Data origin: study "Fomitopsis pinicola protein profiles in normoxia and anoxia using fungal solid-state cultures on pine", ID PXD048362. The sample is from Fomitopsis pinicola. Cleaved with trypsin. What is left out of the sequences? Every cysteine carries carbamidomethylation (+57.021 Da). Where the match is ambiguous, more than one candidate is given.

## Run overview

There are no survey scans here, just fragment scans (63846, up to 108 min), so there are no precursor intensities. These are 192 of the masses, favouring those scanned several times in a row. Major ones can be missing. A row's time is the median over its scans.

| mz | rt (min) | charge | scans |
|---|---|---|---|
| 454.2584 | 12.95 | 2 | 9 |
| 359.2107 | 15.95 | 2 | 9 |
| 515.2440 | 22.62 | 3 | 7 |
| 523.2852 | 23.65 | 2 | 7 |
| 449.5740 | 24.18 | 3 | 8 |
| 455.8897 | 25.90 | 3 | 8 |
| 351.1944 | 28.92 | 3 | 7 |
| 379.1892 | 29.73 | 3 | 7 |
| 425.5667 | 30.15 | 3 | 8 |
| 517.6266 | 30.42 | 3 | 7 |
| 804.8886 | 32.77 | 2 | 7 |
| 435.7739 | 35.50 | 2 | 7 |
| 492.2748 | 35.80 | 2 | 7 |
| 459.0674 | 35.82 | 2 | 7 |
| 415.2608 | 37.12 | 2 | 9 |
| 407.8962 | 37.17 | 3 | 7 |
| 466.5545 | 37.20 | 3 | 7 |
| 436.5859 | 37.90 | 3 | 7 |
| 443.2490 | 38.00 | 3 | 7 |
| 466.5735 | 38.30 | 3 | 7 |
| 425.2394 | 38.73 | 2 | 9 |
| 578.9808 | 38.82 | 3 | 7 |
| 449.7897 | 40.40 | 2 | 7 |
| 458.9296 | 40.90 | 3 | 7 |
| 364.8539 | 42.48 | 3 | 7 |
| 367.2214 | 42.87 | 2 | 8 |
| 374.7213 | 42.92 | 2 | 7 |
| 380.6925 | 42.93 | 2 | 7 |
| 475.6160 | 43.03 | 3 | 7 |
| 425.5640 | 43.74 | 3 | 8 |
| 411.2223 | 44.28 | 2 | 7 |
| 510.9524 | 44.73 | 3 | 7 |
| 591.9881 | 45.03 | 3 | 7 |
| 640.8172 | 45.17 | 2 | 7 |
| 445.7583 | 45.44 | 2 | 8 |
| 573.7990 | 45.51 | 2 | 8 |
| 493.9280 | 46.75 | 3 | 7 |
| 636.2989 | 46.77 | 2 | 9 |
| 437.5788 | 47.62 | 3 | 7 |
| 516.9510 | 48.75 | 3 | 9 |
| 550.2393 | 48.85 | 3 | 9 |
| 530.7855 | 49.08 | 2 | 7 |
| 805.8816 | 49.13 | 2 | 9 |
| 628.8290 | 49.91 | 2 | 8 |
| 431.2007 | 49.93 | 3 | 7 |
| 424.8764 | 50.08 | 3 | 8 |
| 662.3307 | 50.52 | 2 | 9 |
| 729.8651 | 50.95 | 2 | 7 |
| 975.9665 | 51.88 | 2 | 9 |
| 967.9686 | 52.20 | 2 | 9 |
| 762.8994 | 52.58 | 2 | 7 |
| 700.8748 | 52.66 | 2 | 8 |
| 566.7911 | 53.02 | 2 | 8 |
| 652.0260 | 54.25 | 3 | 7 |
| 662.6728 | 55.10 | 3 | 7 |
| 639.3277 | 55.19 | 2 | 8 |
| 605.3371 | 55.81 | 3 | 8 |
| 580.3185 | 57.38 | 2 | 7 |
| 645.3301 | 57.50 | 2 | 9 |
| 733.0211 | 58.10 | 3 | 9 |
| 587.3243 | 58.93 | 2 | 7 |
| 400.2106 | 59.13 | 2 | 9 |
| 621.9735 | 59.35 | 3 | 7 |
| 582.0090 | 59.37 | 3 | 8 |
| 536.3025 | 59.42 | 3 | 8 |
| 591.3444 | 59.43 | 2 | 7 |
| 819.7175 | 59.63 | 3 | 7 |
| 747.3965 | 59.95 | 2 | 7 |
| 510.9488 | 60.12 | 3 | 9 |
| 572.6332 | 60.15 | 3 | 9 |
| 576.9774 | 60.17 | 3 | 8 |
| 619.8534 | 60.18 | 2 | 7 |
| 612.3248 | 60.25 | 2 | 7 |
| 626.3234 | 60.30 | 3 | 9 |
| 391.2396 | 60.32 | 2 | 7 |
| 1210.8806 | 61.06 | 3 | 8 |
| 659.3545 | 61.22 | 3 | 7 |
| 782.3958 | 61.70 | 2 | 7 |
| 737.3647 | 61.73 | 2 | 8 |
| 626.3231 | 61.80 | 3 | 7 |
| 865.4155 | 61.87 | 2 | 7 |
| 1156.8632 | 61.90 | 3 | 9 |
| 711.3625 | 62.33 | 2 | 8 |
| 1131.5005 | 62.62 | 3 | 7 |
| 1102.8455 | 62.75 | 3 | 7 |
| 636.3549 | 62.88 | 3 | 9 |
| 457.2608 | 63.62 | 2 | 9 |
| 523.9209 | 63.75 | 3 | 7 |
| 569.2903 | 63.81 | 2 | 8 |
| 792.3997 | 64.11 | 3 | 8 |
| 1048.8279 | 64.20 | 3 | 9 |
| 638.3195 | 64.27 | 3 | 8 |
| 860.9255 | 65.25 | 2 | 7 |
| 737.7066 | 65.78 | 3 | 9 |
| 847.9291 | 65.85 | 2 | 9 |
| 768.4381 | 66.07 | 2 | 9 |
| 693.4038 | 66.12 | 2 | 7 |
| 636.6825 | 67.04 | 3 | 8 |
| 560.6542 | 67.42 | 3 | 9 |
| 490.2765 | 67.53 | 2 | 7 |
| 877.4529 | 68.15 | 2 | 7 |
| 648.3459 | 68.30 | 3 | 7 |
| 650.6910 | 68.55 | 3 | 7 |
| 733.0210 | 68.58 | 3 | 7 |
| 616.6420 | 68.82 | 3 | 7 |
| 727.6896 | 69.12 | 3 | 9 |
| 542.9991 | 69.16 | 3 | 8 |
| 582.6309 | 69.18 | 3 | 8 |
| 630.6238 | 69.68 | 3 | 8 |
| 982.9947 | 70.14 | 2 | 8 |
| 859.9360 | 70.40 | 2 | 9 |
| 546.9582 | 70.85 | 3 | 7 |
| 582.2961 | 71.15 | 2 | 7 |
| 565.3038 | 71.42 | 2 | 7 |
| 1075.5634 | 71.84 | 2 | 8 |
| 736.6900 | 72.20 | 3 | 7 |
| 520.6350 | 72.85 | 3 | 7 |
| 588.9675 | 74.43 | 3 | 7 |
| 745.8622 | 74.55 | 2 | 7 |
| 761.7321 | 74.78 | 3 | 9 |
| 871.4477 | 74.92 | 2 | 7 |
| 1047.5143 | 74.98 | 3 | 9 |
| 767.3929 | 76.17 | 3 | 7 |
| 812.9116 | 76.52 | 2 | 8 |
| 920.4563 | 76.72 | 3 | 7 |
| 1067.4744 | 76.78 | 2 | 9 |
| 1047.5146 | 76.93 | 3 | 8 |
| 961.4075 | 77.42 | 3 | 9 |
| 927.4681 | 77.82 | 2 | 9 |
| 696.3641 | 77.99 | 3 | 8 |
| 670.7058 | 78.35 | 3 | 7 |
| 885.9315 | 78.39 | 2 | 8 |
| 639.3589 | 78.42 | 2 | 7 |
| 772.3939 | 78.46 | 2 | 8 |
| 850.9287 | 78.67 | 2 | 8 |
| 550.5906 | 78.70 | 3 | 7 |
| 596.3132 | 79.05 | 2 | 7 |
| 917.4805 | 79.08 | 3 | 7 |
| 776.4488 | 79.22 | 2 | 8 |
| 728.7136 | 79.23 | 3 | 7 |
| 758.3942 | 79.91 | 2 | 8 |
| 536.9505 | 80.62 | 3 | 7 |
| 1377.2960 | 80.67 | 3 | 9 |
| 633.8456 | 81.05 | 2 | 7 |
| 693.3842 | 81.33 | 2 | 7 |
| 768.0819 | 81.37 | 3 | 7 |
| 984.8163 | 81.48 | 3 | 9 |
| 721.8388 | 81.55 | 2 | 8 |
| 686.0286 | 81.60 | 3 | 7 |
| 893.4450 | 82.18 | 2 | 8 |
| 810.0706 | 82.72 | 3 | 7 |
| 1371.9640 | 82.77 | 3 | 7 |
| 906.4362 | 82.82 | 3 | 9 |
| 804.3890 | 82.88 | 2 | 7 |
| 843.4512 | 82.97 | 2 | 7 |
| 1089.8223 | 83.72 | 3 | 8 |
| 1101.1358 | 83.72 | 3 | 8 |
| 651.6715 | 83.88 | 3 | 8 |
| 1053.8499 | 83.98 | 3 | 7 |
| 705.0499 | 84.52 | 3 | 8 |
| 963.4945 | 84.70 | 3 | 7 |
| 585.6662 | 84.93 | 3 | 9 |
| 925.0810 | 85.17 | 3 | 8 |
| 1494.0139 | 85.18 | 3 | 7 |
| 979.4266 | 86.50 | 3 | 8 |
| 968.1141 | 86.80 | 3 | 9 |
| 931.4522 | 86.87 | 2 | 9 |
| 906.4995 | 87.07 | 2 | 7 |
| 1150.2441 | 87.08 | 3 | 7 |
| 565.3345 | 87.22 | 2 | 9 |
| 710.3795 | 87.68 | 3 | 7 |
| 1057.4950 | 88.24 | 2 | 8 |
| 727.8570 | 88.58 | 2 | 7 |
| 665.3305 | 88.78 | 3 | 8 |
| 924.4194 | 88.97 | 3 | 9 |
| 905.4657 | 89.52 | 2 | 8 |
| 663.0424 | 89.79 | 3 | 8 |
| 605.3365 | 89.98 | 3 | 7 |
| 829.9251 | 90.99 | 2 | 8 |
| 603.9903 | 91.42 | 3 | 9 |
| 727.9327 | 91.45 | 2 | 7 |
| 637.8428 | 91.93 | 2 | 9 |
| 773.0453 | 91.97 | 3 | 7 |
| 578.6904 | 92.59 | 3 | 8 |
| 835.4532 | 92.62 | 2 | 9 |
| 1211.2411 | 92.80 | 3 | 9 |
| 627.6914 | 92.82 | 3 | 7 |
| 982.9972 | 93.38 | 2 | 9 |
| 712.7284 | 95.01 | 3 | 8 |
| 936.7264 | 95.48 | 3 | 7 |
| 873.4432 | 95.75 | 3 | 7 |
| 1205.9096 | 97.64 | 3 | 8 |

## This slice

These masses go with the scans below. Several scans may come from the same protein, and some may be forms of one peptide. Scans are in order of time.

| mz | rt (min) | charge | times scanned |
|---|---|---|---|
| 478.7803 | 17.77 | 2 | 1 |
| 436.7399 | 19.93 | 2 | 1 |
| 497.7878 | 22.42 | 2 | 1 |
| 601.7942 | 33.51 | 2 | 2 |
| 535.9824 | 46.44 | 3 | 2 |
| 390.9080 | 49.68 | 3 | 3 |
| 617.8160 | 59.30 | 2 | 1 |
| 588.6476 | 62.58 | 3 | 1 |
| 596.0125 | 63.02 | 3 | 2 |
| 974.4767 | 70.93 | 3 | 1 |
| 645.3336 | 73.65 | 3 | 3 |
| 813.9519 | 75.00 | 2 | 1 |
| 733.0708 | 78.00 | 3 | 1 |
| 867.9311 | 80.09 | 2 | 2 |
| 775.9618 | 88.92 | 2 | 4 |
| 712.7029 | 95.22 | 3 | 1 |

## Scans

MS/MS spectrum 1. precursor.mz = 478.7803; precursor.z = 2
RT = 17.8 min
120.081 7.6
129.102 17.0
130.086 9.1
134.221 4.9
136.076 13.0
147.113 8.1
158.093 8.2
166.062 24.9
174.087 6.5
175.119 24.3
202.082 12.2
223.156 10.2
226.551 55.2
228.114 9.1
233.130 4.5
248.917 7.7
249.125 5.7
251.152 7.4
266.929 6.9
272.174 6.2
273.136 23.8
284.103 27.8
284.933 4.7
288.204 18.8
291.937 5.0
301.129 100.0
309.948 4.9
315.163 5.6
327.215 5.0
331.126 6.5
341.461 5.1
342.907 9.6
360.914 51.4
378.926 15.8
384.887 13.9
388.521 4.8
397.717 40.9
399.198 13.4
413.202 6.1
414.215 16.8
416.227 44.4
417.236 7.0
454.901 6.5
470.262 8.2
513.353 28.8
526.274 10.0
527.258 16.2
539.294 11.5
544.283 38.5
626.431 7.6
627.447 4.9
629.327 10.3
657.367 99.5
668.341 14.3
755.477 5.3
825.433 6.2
Best candidate: NSELPLKR
Confidence: probable, 90%
Competing matches: none
Ions assigned: 175.119 (y(1)) | 513.353 (y(4)) | 626.431 (y(5)) | 755.477 (y(6)) | 202.082 (b(2)) | 331.126 (b(3)) | 158.093 (y(1)-17) | 174.087 (a(2)) | 470.262 (precursor-17(2+))

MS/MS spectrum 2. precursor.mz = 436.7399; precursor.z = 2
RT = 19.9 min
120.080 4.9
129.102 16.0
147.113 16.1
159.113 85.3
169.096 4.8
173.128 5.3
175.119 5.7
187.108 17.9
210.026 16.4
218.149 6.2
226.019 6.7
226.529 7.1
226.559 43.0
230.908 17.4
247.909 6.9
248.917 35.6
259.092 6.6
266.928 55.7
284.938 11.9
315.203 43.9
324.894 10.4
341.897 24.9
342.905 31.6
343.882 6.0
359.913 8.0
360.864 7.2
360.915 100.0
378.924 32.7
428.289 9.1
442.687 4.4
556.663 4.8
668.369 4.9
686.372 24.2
Best candidate: SVEELPAK
Confidence: secure, 99%
Competing matches: none
Ions assigned: 147.113 (y(1)) | 218.149 (y(2)) | 315.203 (y(3)) | 428.289 (y(4)) | 686.372 (y(6)) | 187.108 (b(2)) | 129.102 (y(1)-18) | 668.369 (y(6)-18) | 169.096 (b(2)-18) | 159.113 (a(2))

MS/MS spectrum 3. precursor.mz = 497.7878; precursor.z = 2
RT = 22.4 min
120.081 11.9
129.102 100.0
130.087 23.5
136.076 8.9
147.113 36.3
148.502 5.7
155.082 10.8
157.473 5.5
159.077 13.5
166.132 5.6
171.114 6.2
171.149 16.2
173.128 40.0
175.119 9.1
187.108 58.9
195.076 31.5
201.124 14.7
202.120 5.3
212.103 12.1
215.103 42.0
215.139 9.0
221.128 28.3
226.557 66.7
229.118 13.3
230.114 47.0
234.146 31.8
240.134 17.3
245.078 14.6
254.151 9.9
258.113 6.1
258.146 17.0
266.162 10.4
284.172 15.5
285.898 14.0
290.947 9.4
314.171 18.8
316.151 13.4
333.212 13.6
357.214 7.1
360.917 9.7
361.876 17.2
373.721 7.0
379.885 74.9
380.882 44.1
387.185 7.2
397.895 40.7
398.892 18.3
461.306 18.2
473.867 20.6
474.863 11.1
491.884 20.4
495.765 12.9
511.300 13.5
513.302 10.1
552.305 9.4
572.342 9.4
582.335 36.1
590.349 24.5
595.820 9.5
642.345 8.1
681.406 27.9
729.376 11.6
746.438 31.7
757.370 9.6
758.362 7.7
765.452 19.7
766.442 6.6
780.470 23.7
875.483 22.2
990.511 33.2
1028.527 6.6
Best candidate: DVVVAGGLHK
Confidence: secure, 99%
Competing matches: none
Ions assigned: 147.113 (y(1)) | 284.172 (y(2)) | 511.300 (y(5)) | 582.335 (y(6)) | 681.406 (y(7)) | 780.470 (y(8)) | 215.103 (b(2)) | 314.171 (b(3)) | 129.102 (y(1)-18) | 130.087 (y(1)-17) | 266.162 (y(2)-18) | 187.108 (a(2))
Apparently also in the isolation window: TQASLDEGVEKVSK, charge 3, m/z 497.59; its peaks: 230.114 (b(2)) | 234.146 (y(2)) | 333.212 (y(3)) | 461.306 (y(4)) | 590.349 (y(5)) | 746.438 (y(7)) | 875.483 (y(8)) | 990.511 (y(9))

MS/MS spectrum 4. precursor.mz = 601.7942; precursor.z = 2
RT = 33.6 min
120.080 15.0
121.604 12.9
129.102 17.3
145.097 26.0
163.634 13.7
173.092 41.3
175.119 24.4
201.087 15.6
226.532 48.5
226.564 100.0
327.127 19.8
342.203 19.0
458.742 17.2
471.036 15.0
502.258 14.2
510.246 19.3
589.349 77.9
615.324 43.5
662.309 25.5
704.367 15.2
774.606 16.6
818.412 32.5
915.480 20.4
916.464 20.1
Best candidate: EASPNDPVFAR
Confidence: secure, 99%
Competing matches: none
Ions assigned: 175.119 (y(1)) | 589.349 (y(5)) | 704.367 (y(6)) | 818.412 (y(7)) | 915.480 (y(8)) | 201.087 (b(2)) | 173.092 (a(2)) | 120.080 (immonium F)

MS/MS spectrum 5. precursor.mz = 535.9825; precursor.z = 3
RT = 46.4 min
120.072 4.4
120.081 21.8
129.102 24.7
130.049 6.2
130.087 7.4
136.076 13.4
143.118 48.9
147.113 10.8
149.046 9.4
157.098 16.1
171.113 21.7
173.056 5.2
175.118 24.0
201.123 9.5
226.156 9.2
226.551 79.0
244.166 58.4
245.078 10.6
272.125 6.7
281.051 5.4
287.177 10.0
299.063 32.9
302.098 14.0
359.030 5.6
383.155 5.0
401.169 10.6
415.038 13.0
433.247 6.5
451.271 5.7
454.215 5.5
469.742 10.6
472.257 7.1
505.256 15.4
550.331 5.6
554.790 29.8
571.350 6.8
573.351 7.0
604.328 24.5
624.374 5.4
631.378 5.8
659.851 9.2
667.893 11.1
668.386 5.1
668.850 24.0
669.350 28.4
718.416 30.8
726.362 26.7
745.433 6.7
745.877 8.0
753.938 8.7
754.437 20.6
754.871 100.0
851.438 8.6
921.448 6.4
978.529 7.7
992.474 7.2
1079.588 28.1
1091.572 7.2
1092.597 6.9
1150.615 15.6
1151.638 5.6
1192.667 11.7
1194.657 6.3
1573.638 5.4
Best candidate: VATSGRPGPVLVDLPK
Confidence: probable, 90%
Competing matches: none
Ions assigned: 147.113 (y(1)) | 244.166 (y(2)) | 571.350 (y(5)) | 624.374 (y(12)(2+)) | 667.893 (y(13)(2+)) | 718.416 (y(14)(2+)) | 753.938 (y(15)(2+)) | 171.113 (b(2)) | 129.102 (y(1)-18) | 130.087 (y(1)-17) | 226.156 (y(2)-18) | 143.118 (a(2))
Apparently also in the isolation window: VGDEVVASYDELRR, charge 3, m/z 536.61; its peaks: 157.098 (b(2)) | 175.118 (y(1)) | 272.125 (b(3)) | 401.169 (b(4)) | 573.351 (y(4)) | 851.438 (y(6))

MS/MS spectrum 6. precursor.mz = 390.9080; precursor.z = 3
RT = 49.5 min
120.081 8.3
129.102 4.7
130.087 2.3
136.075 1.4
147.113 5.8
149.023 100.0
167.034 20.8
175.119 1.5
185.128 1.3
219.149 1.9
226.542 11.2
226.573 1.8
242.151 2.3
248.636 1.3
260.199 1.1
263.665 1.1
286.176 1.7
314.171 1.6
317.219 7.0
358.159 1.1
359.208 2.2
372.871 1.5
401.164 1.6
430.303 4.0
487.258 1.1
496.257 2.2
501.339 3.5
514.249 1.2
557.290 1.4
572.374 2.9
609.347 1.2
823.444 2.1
Best candidate: IKDELAAIGLK
Confidence: probable, 90%
Competing matches: none
Ions assigned: 147.113 (y(1)) | 260.199 (y(2)) | 317.219 (y(3)) | 430.303 (y(4)) | 501.339 (y(5)) | 572.374 (y(6)) | 129.102 (y(1)-18) | 130.087 (y(1)-17)

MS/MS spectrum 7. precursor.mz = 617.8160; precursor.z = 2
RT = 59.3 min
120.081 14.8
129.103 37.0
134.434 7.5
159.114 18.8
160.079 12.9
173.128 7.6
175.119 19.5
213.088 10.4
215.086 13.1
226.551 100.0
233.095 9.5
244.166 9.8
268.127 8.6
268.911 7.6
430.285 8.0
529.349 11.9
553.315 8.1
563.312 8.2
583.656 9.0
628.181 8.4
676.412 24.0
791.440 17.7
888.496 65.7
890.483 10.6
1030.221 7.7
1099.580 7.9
Best candidate: MTNPDFVALAR
Confidence: secure, 99%
Competing matches: none
Ions assigned: 175.119 (y(1)) | 430.285 (y(4)) | 529.349 (y(5)) | 676.412 (y(6)) | 791.440 (y(7)) | 888.496 (y(8)) | 233.095 (b(2)) | 215.086 (b(2)-18) | 120.081 (immonium F)

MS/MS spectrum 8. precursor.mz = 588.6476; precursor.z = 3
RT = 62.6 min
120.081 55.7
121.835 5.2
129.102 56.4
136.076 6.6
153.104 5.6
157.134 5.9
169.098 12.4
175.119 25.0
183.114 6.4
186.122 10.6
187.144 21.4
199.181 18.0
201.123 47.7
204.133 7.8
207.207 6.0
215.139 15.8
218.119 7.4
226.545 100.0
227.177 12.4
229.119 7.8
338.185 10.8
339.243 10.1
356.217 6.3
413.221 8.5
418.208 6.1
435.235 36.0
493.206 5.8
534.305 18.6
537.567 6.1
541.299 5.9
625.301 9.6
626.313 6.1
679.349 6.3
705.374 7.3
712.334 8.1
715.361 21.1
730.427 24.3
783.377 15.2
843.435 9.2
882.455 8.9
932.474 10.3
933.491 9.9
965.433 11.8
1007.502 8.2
Best candidate: LLEILGAGDVASPDHTR
Confidence: secure, 99%
Competing matches: none
Ions assigned: 175.119 (y(1)) | 413.221 (y(3)) | 625.301 (y(5)) | 712.334 (y(6)) | 783.377 (y(7)) | 882.455 (y(8)) | 227.177 (b(2)) | 356.217 (b(3)) | 199.181 (a(2))

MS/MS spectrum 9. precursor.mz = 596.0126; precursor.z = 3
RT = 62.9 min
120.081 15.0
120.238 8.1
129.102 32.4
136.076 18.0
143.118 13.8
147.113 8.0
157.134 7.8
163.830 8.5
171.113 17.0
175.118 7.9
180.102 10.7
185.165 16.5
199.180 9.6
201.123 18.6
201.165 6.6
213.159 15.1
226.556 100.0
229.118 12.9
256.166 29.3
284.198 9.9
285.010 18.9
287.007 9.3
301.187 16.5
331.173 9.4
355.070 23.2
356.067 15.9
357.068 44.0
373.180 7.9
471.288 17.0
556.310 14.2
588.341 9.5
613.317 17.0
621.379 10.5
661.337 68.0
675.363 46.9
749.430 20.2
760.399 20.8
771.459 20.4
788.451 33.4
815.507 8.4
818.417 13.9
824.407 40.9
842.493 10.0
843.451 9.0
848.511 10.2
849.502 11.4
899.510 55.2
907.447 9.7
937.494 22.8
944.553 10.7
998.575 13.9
Best candidate: RPLIYAGAGVLSSSLGPK
Confidence: probable, 90%
Competing matches: none
Ions assigned: 147.113 (y(1)) | 301.187 (y(3)) | 588.341 (y(6)) | 675.363 (y(7)) | 788.451 (y(8)) | 944.553 (y(10)) | 771.459 (b(7)) | 842.493 (b(8)) | 899.510 (b(9)) | 998.575 (b(10)) | 129.102 (y(1)-18) | 175.118 (b(3)-18(2+)) | 136.076 (immonium Y)

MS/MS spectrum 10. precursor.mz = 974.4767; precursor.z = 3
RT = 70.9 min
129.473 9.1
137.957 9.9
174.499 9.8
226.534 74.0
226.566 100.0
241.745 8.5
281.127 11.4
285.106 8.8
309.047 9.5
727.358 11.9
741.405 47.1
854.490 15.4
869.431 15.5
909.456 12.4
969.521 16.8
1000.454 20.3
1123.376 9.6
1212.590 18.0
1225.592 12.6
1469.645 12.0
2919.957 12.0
Best candidate: GHYQQLSADPNSLANLDQDLPNNLQR
Confidence: uncertain, 60%
Competing matches: other, uncertain, 40%
Ions assigned: 741.405 (y(6)) | 854.490 (y(7)) | 969.521 (y(8)) | 727.358 (b(6)) | 1000.454 (b(9))

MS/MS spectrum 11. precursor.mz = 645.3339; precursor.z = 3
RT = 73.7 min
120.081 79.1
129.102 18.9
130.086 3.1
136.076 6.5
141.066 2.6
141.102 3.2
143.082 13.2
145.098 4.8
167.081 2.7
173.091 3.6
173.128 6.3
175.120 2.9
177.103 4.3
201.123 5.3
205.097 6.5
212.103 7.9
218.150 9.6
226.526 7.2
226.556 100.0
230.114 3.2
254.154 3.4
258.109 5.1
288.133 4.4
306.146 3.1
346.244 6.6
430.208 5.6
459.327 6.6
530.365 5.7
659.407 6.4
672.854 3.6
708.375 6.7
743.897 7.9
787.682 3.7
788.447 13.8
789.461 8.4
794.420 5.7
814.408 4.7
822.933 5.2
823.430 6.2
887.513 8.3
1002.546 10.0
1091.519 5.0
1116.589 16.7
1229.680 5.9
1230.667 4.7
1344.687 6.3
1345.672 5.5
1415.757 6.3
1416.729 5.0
Best candidate: AAFGTAADLNDVEEALKAK
Confidence: secure, 99%
Competing matches: none
Ions assigned: 218.150 (y(2)) | 346.244 (y(3)) | 459.327 (y(4)) | 530.365 (y(5)) | 659.407 (y(6)) | 788.447 (y(7)) | 887.513 (y(8)) | 1002.546 (y(9)) | 1116.589 (y(10)) | 1229.680 (y(11)) | 1344.687 (y(12)) | 672.854 (y(12)(2+)) | 1415.757 (y(13)) | 708.375 (y(13)(2+)) | 743.897 (y(14)(2+)) | 794.420 (y(15)(2+)) | 822.933 (y(16)(2+)) | 143.082 (b(2)) | 129.102 (y(1)-18) | 130.086 (y(1)-17) | 201.123 (y(2)-17) | 814.408 (y(16)-17(2+)) | 430.208 (b(5)-18) | 145.098 (int. TA-28) | 173.091 (int. TA) | 177.103 (int. FG-28) | 205.097 (int. FG) | 212.103 (int. GTA-18) | 230.114 (int. GTA) | 258.109 (int. AAD) | 288.133 (int. FGT-18) | 306.146 (int. FGT) | 120.081 (immonium F) | 823.430 (y(16)(2+) iso1)

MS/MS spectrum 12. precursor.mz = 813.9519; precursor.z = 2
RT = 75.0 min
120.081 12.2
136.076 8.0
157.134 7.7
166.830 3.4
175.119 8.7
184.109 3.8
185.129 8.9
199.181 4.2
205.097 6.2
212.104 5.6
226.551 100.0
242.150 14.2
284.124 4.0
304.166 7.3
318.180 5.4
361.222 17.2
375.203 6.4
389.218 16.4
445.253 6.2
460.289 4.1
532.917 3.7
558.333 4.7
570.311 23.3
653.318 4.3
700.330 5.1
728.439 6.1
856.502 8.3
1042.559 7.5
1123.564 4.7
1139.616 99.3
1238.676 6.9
Best candidate: ALGFVPGEQGLLVNGR
Confidence: secure, 99%
Competing matches: none
Ions assigned: 175.119 (y(1)) | 445.253 (y(4)) | 558.333 (y(5)) | 728.439 (y(7)) | 856.502 (y(8)) | 1042.559 (y(10)) | 1139.616 (y(11)) | 570.311 (y(11)(2+)) | 1238.676 (y(12)) | 185.129 (b(2)) | 242.150 (b(3)) | 389.218 (b(4)) | 157.134 (a(2)) | 361.222 (a(4)) | 205.097 (int. GF) | 284.124 (int. PGE) | 304.166 (int. GFV) | 318.180 (int. LGF) | 120.081 (immonium F)

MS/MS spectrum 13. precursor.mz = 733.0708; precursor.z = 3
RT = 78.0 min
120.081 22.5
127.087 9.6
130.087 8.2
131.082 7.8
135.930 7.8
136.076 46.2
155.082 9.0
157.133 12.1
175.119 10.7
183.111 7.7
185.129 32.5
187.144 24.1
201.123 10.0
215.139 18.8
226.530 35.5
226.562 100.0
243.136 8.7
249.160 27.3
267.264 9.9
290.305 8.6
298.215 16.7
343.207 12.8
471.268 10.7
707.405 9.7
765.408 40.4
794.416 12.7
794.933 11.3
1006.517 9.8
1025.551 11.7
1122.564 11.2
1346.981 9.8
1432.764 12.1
Best candidate: IAIIEAGPPTLDDLAHVQPAR
Confidence: probable, 90%
Competing matches: none
Ions assigned: 175.119 (y(1)) | 343.207 (y(3)) | 471.268 (y(4)) | 707.405 (y(6)) | 1432.764 (y(13)) | 765.408 (y(14)(2+)) | 185.129 (b(2)) | 298.215 (b(3)) | 157.133 (a(2))

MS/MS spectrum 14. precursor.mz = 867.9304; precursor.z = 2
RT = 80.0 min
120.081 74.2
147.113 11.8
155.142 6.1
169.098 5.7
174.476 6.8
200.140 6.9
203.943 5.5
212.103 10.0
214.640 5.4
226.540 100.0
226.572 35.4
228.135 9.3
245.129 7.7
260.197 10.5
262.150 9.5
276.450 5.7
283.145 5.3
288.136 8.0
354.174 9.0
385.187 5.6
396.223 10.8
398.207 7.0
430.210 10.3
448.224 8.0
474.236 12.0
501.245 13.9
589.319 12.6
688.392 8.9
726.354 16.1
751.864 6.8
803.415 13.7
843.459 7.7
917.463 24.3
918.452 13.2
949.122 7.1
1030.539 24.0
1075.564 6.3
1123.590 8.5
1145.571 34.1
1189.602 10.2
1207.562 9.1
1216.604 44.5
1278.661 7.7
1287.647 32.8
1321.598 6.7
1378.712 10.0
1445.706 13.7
Against scan 11, the neutral mass is about 199.13 Da lighter. Moved by the same mass: scan 11's y(3) to 147.113 (y(1) here), y(4) to 260.197 (y(2) here), y(7) to 589.319 (y(5) here), y(8) to 688.392 (y(6) here), y(9) to 803.415 (y(7) here).
Best candidate: AAFGTAADLNDVEEALK
Confidence: secure, 99%
Competing matches: none
Ions assigned: 147.113 (y(1)) | 260.197 (y(2)) | 589.319 (y(5)) | 688.392 (y(6)) | 803.415 (y(7)) | 917.463 (y(8)) | 1030.539 (y(9)) | 1145.571 (y(10)) | 1216.604 (y(11)) | 1287.647 (y(12)) | 1445.706 (y(14)) | 448.224 (b(5)) | 430.210 (b(5)-18) | 501.245 (b(6)-18) | 262.150 (a(3)) | 200.140 (int. LN-28) | 228.135 (int. LN) | 120.081 (immonium F)

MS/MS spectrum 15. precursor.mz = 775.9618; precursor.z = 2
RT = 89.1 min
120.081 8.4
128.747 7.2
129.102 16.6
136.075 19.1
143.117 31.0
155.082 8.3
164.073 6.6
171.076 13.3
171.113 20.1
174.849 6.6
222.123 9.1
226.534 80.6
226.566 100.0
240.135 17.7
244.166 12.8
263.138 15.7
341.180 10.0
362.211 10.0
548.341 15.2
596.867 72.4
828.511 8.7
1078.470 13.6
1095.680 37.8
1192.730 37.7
Best candidate: GLSTPPGLSILLASPK
Confidence: probable, 90%
Competing matches: none
Ions assigned: 244.166 (y(2)) | 828.511 (y(8)) | 1095.680 (y(11)) | 548.341 (y(11)(2+)) | 1192.730 (y(12)) | 596.867 (y(12)(2+)) | 171.113 (b(2)) | 129.102 (y(1)-18) | 240.135 (b(3)-18) | 341.180 (b(4)-18) | 143.117 (a(2)) | 155.082 (int. PG)

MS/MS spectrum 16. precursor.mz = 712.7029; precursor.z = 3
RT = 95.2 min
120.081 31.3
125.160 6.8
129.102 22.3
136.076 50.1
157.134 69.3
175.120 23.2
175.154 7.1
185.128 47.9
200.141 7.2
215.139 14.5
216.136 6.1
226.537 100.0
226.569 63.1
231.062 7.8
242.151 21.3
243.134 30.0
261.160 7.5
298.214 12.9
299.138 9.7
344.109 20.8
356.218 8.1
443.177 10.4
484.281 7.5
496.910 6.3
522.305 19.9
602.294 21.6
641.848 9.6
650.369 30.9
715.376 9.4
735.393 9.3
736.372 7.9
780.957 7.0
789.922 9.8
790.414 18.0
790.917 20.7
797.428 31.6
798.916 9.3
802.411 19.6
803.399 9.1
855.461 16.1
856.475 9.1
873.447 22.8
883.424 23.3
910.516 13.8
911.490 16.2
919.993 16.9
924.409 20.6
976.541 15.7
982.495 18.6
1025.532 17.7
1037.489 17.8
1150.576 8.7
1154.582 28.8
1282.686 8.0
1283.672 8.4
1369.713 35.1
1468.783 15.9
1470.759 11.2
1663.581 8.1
Best candidate: ESLHDLDNILLASLSPQDR
Confidence: probable, 90%
Competing matches: none
Ions assigned: 175.120 (y(1)) | 602.294 (y(5)) | 715.376 (y(6)) | 802.411 (y(7)) | 873.447 (y(8)) | 924.409 (b(8)) | 1037.489 (b(9)) | 1150.576 (b(10))
Apparently also in the isolation window: ALLELQVSKEDLFQSFLR, charge 3, m/z 712.73; its peaks: 185.128 (b(2)) | 298.214 (b(3)) | 522.305 (y(4)) | 650.369 (y(5)) | 797.428 (y(6)) | 910.516 (y(7)) | 1154.582 (y(9)) | 1282.686 (y(10)) | 1369.713 (y(11)) | 1468.783 (y(12))

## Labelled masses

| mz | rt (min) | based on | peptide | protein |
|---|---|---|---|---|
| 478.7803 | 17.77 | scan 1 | NSELPLKR | Glycosyltransferase family 24 protein (S8DZ58) |
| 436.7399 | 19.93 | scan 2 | SVEELPAK | Acetolactate synthase (S8DN20) |
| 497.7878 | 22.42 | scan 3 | DVVVAGGLHK | alanine--glyoxylate transaminase (S8E8E7) |
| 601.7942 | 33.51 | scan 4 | EASPNDPVFAR | U1 snRNP protein (S8ELS9) |
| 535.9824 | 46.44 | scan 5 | VATSGRPGPVLVDLPK | Acetolactate synthase (S8DN20) |
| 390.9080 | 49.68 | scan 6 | IKDELAAIGLK | alanine--glyoxylate transaminase (S8E8E7) |
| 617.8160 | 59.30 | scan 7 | MTNPDFVALAR | Acetolactate synthase (S8DN20) |
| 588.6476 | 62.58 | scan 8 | LLEILGAGDVASPDHTR | Glycosyltransferase family 24 protein (S8DZ58) |
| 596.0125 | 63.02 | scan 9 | RPLIYAGAGVLSSSLGPK | Acetolactate synthase (S8DN20) |
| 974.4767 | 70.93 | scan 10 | GHYQQLSADPNSLANLDQDLPNNLQR (uncertain) | Glycosyltransferase family 24 protein (S8DZ58), if the peptide is right |
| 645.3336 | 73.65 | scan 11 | AAFGTAADLNDVEEALKAK | alanine--glyoxylate transaminase (S8E8E7) |
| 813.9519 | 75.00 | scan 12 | ALGFVPGEQGLLVNGR | Glycosyltransferase family 24 protein (S8DZ58) |
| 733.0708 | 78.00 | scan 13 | IAIIEAGPPTLDDLAHVQPAR | Glucose-methanol-choline oxidoreductase N-terminal domain-containing protein (S8E633) |
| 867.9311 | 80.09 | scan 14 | AAFGTAADLNDVEEALK | alanine--glyoxylate transaminase (S8E8E7) |
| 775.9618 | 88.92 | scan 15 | GLSTPPGLSILLASPK | alanine--glyoxylate transaminase (S8E8E7) |
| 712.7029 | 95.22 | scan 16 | ESLHDLDNILLASLSPQDR | Glycosyltransferase family 24 protein (S8DZ58) |

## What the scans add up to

- Scans 1, 8, 12 and 16: 4 peptides of Glycosyltransferase family 24 protein (FOMPIDRAFT_100935, S8DZ58, Fomitopsis schrenkii). These scans cover residues 821-837, 874-889, 1034-1041 and 1091-1109 of its 1599 residues. Scan 10 may belong here too.
- Scans 2, 5, 7 and 9: 4 peptides of Acetolactate synthase (FOMPIDRAFT_1026064, S8DN20, Fomitopsis schrenkii). These scans cover residues 229-244, 297-314, 597-607 and 618-625 of its 681 residues.
- Scans 3, 6, 11, 14 and 15: 5 peptides of alanine--glyoxylate transaminase (FOMPIDRAFT_1023472, S8E8E7, Fomitopsis schrenkii). These scans cover residues 115-133, 199-214, 290-300 and 335-344 of its 391 residues.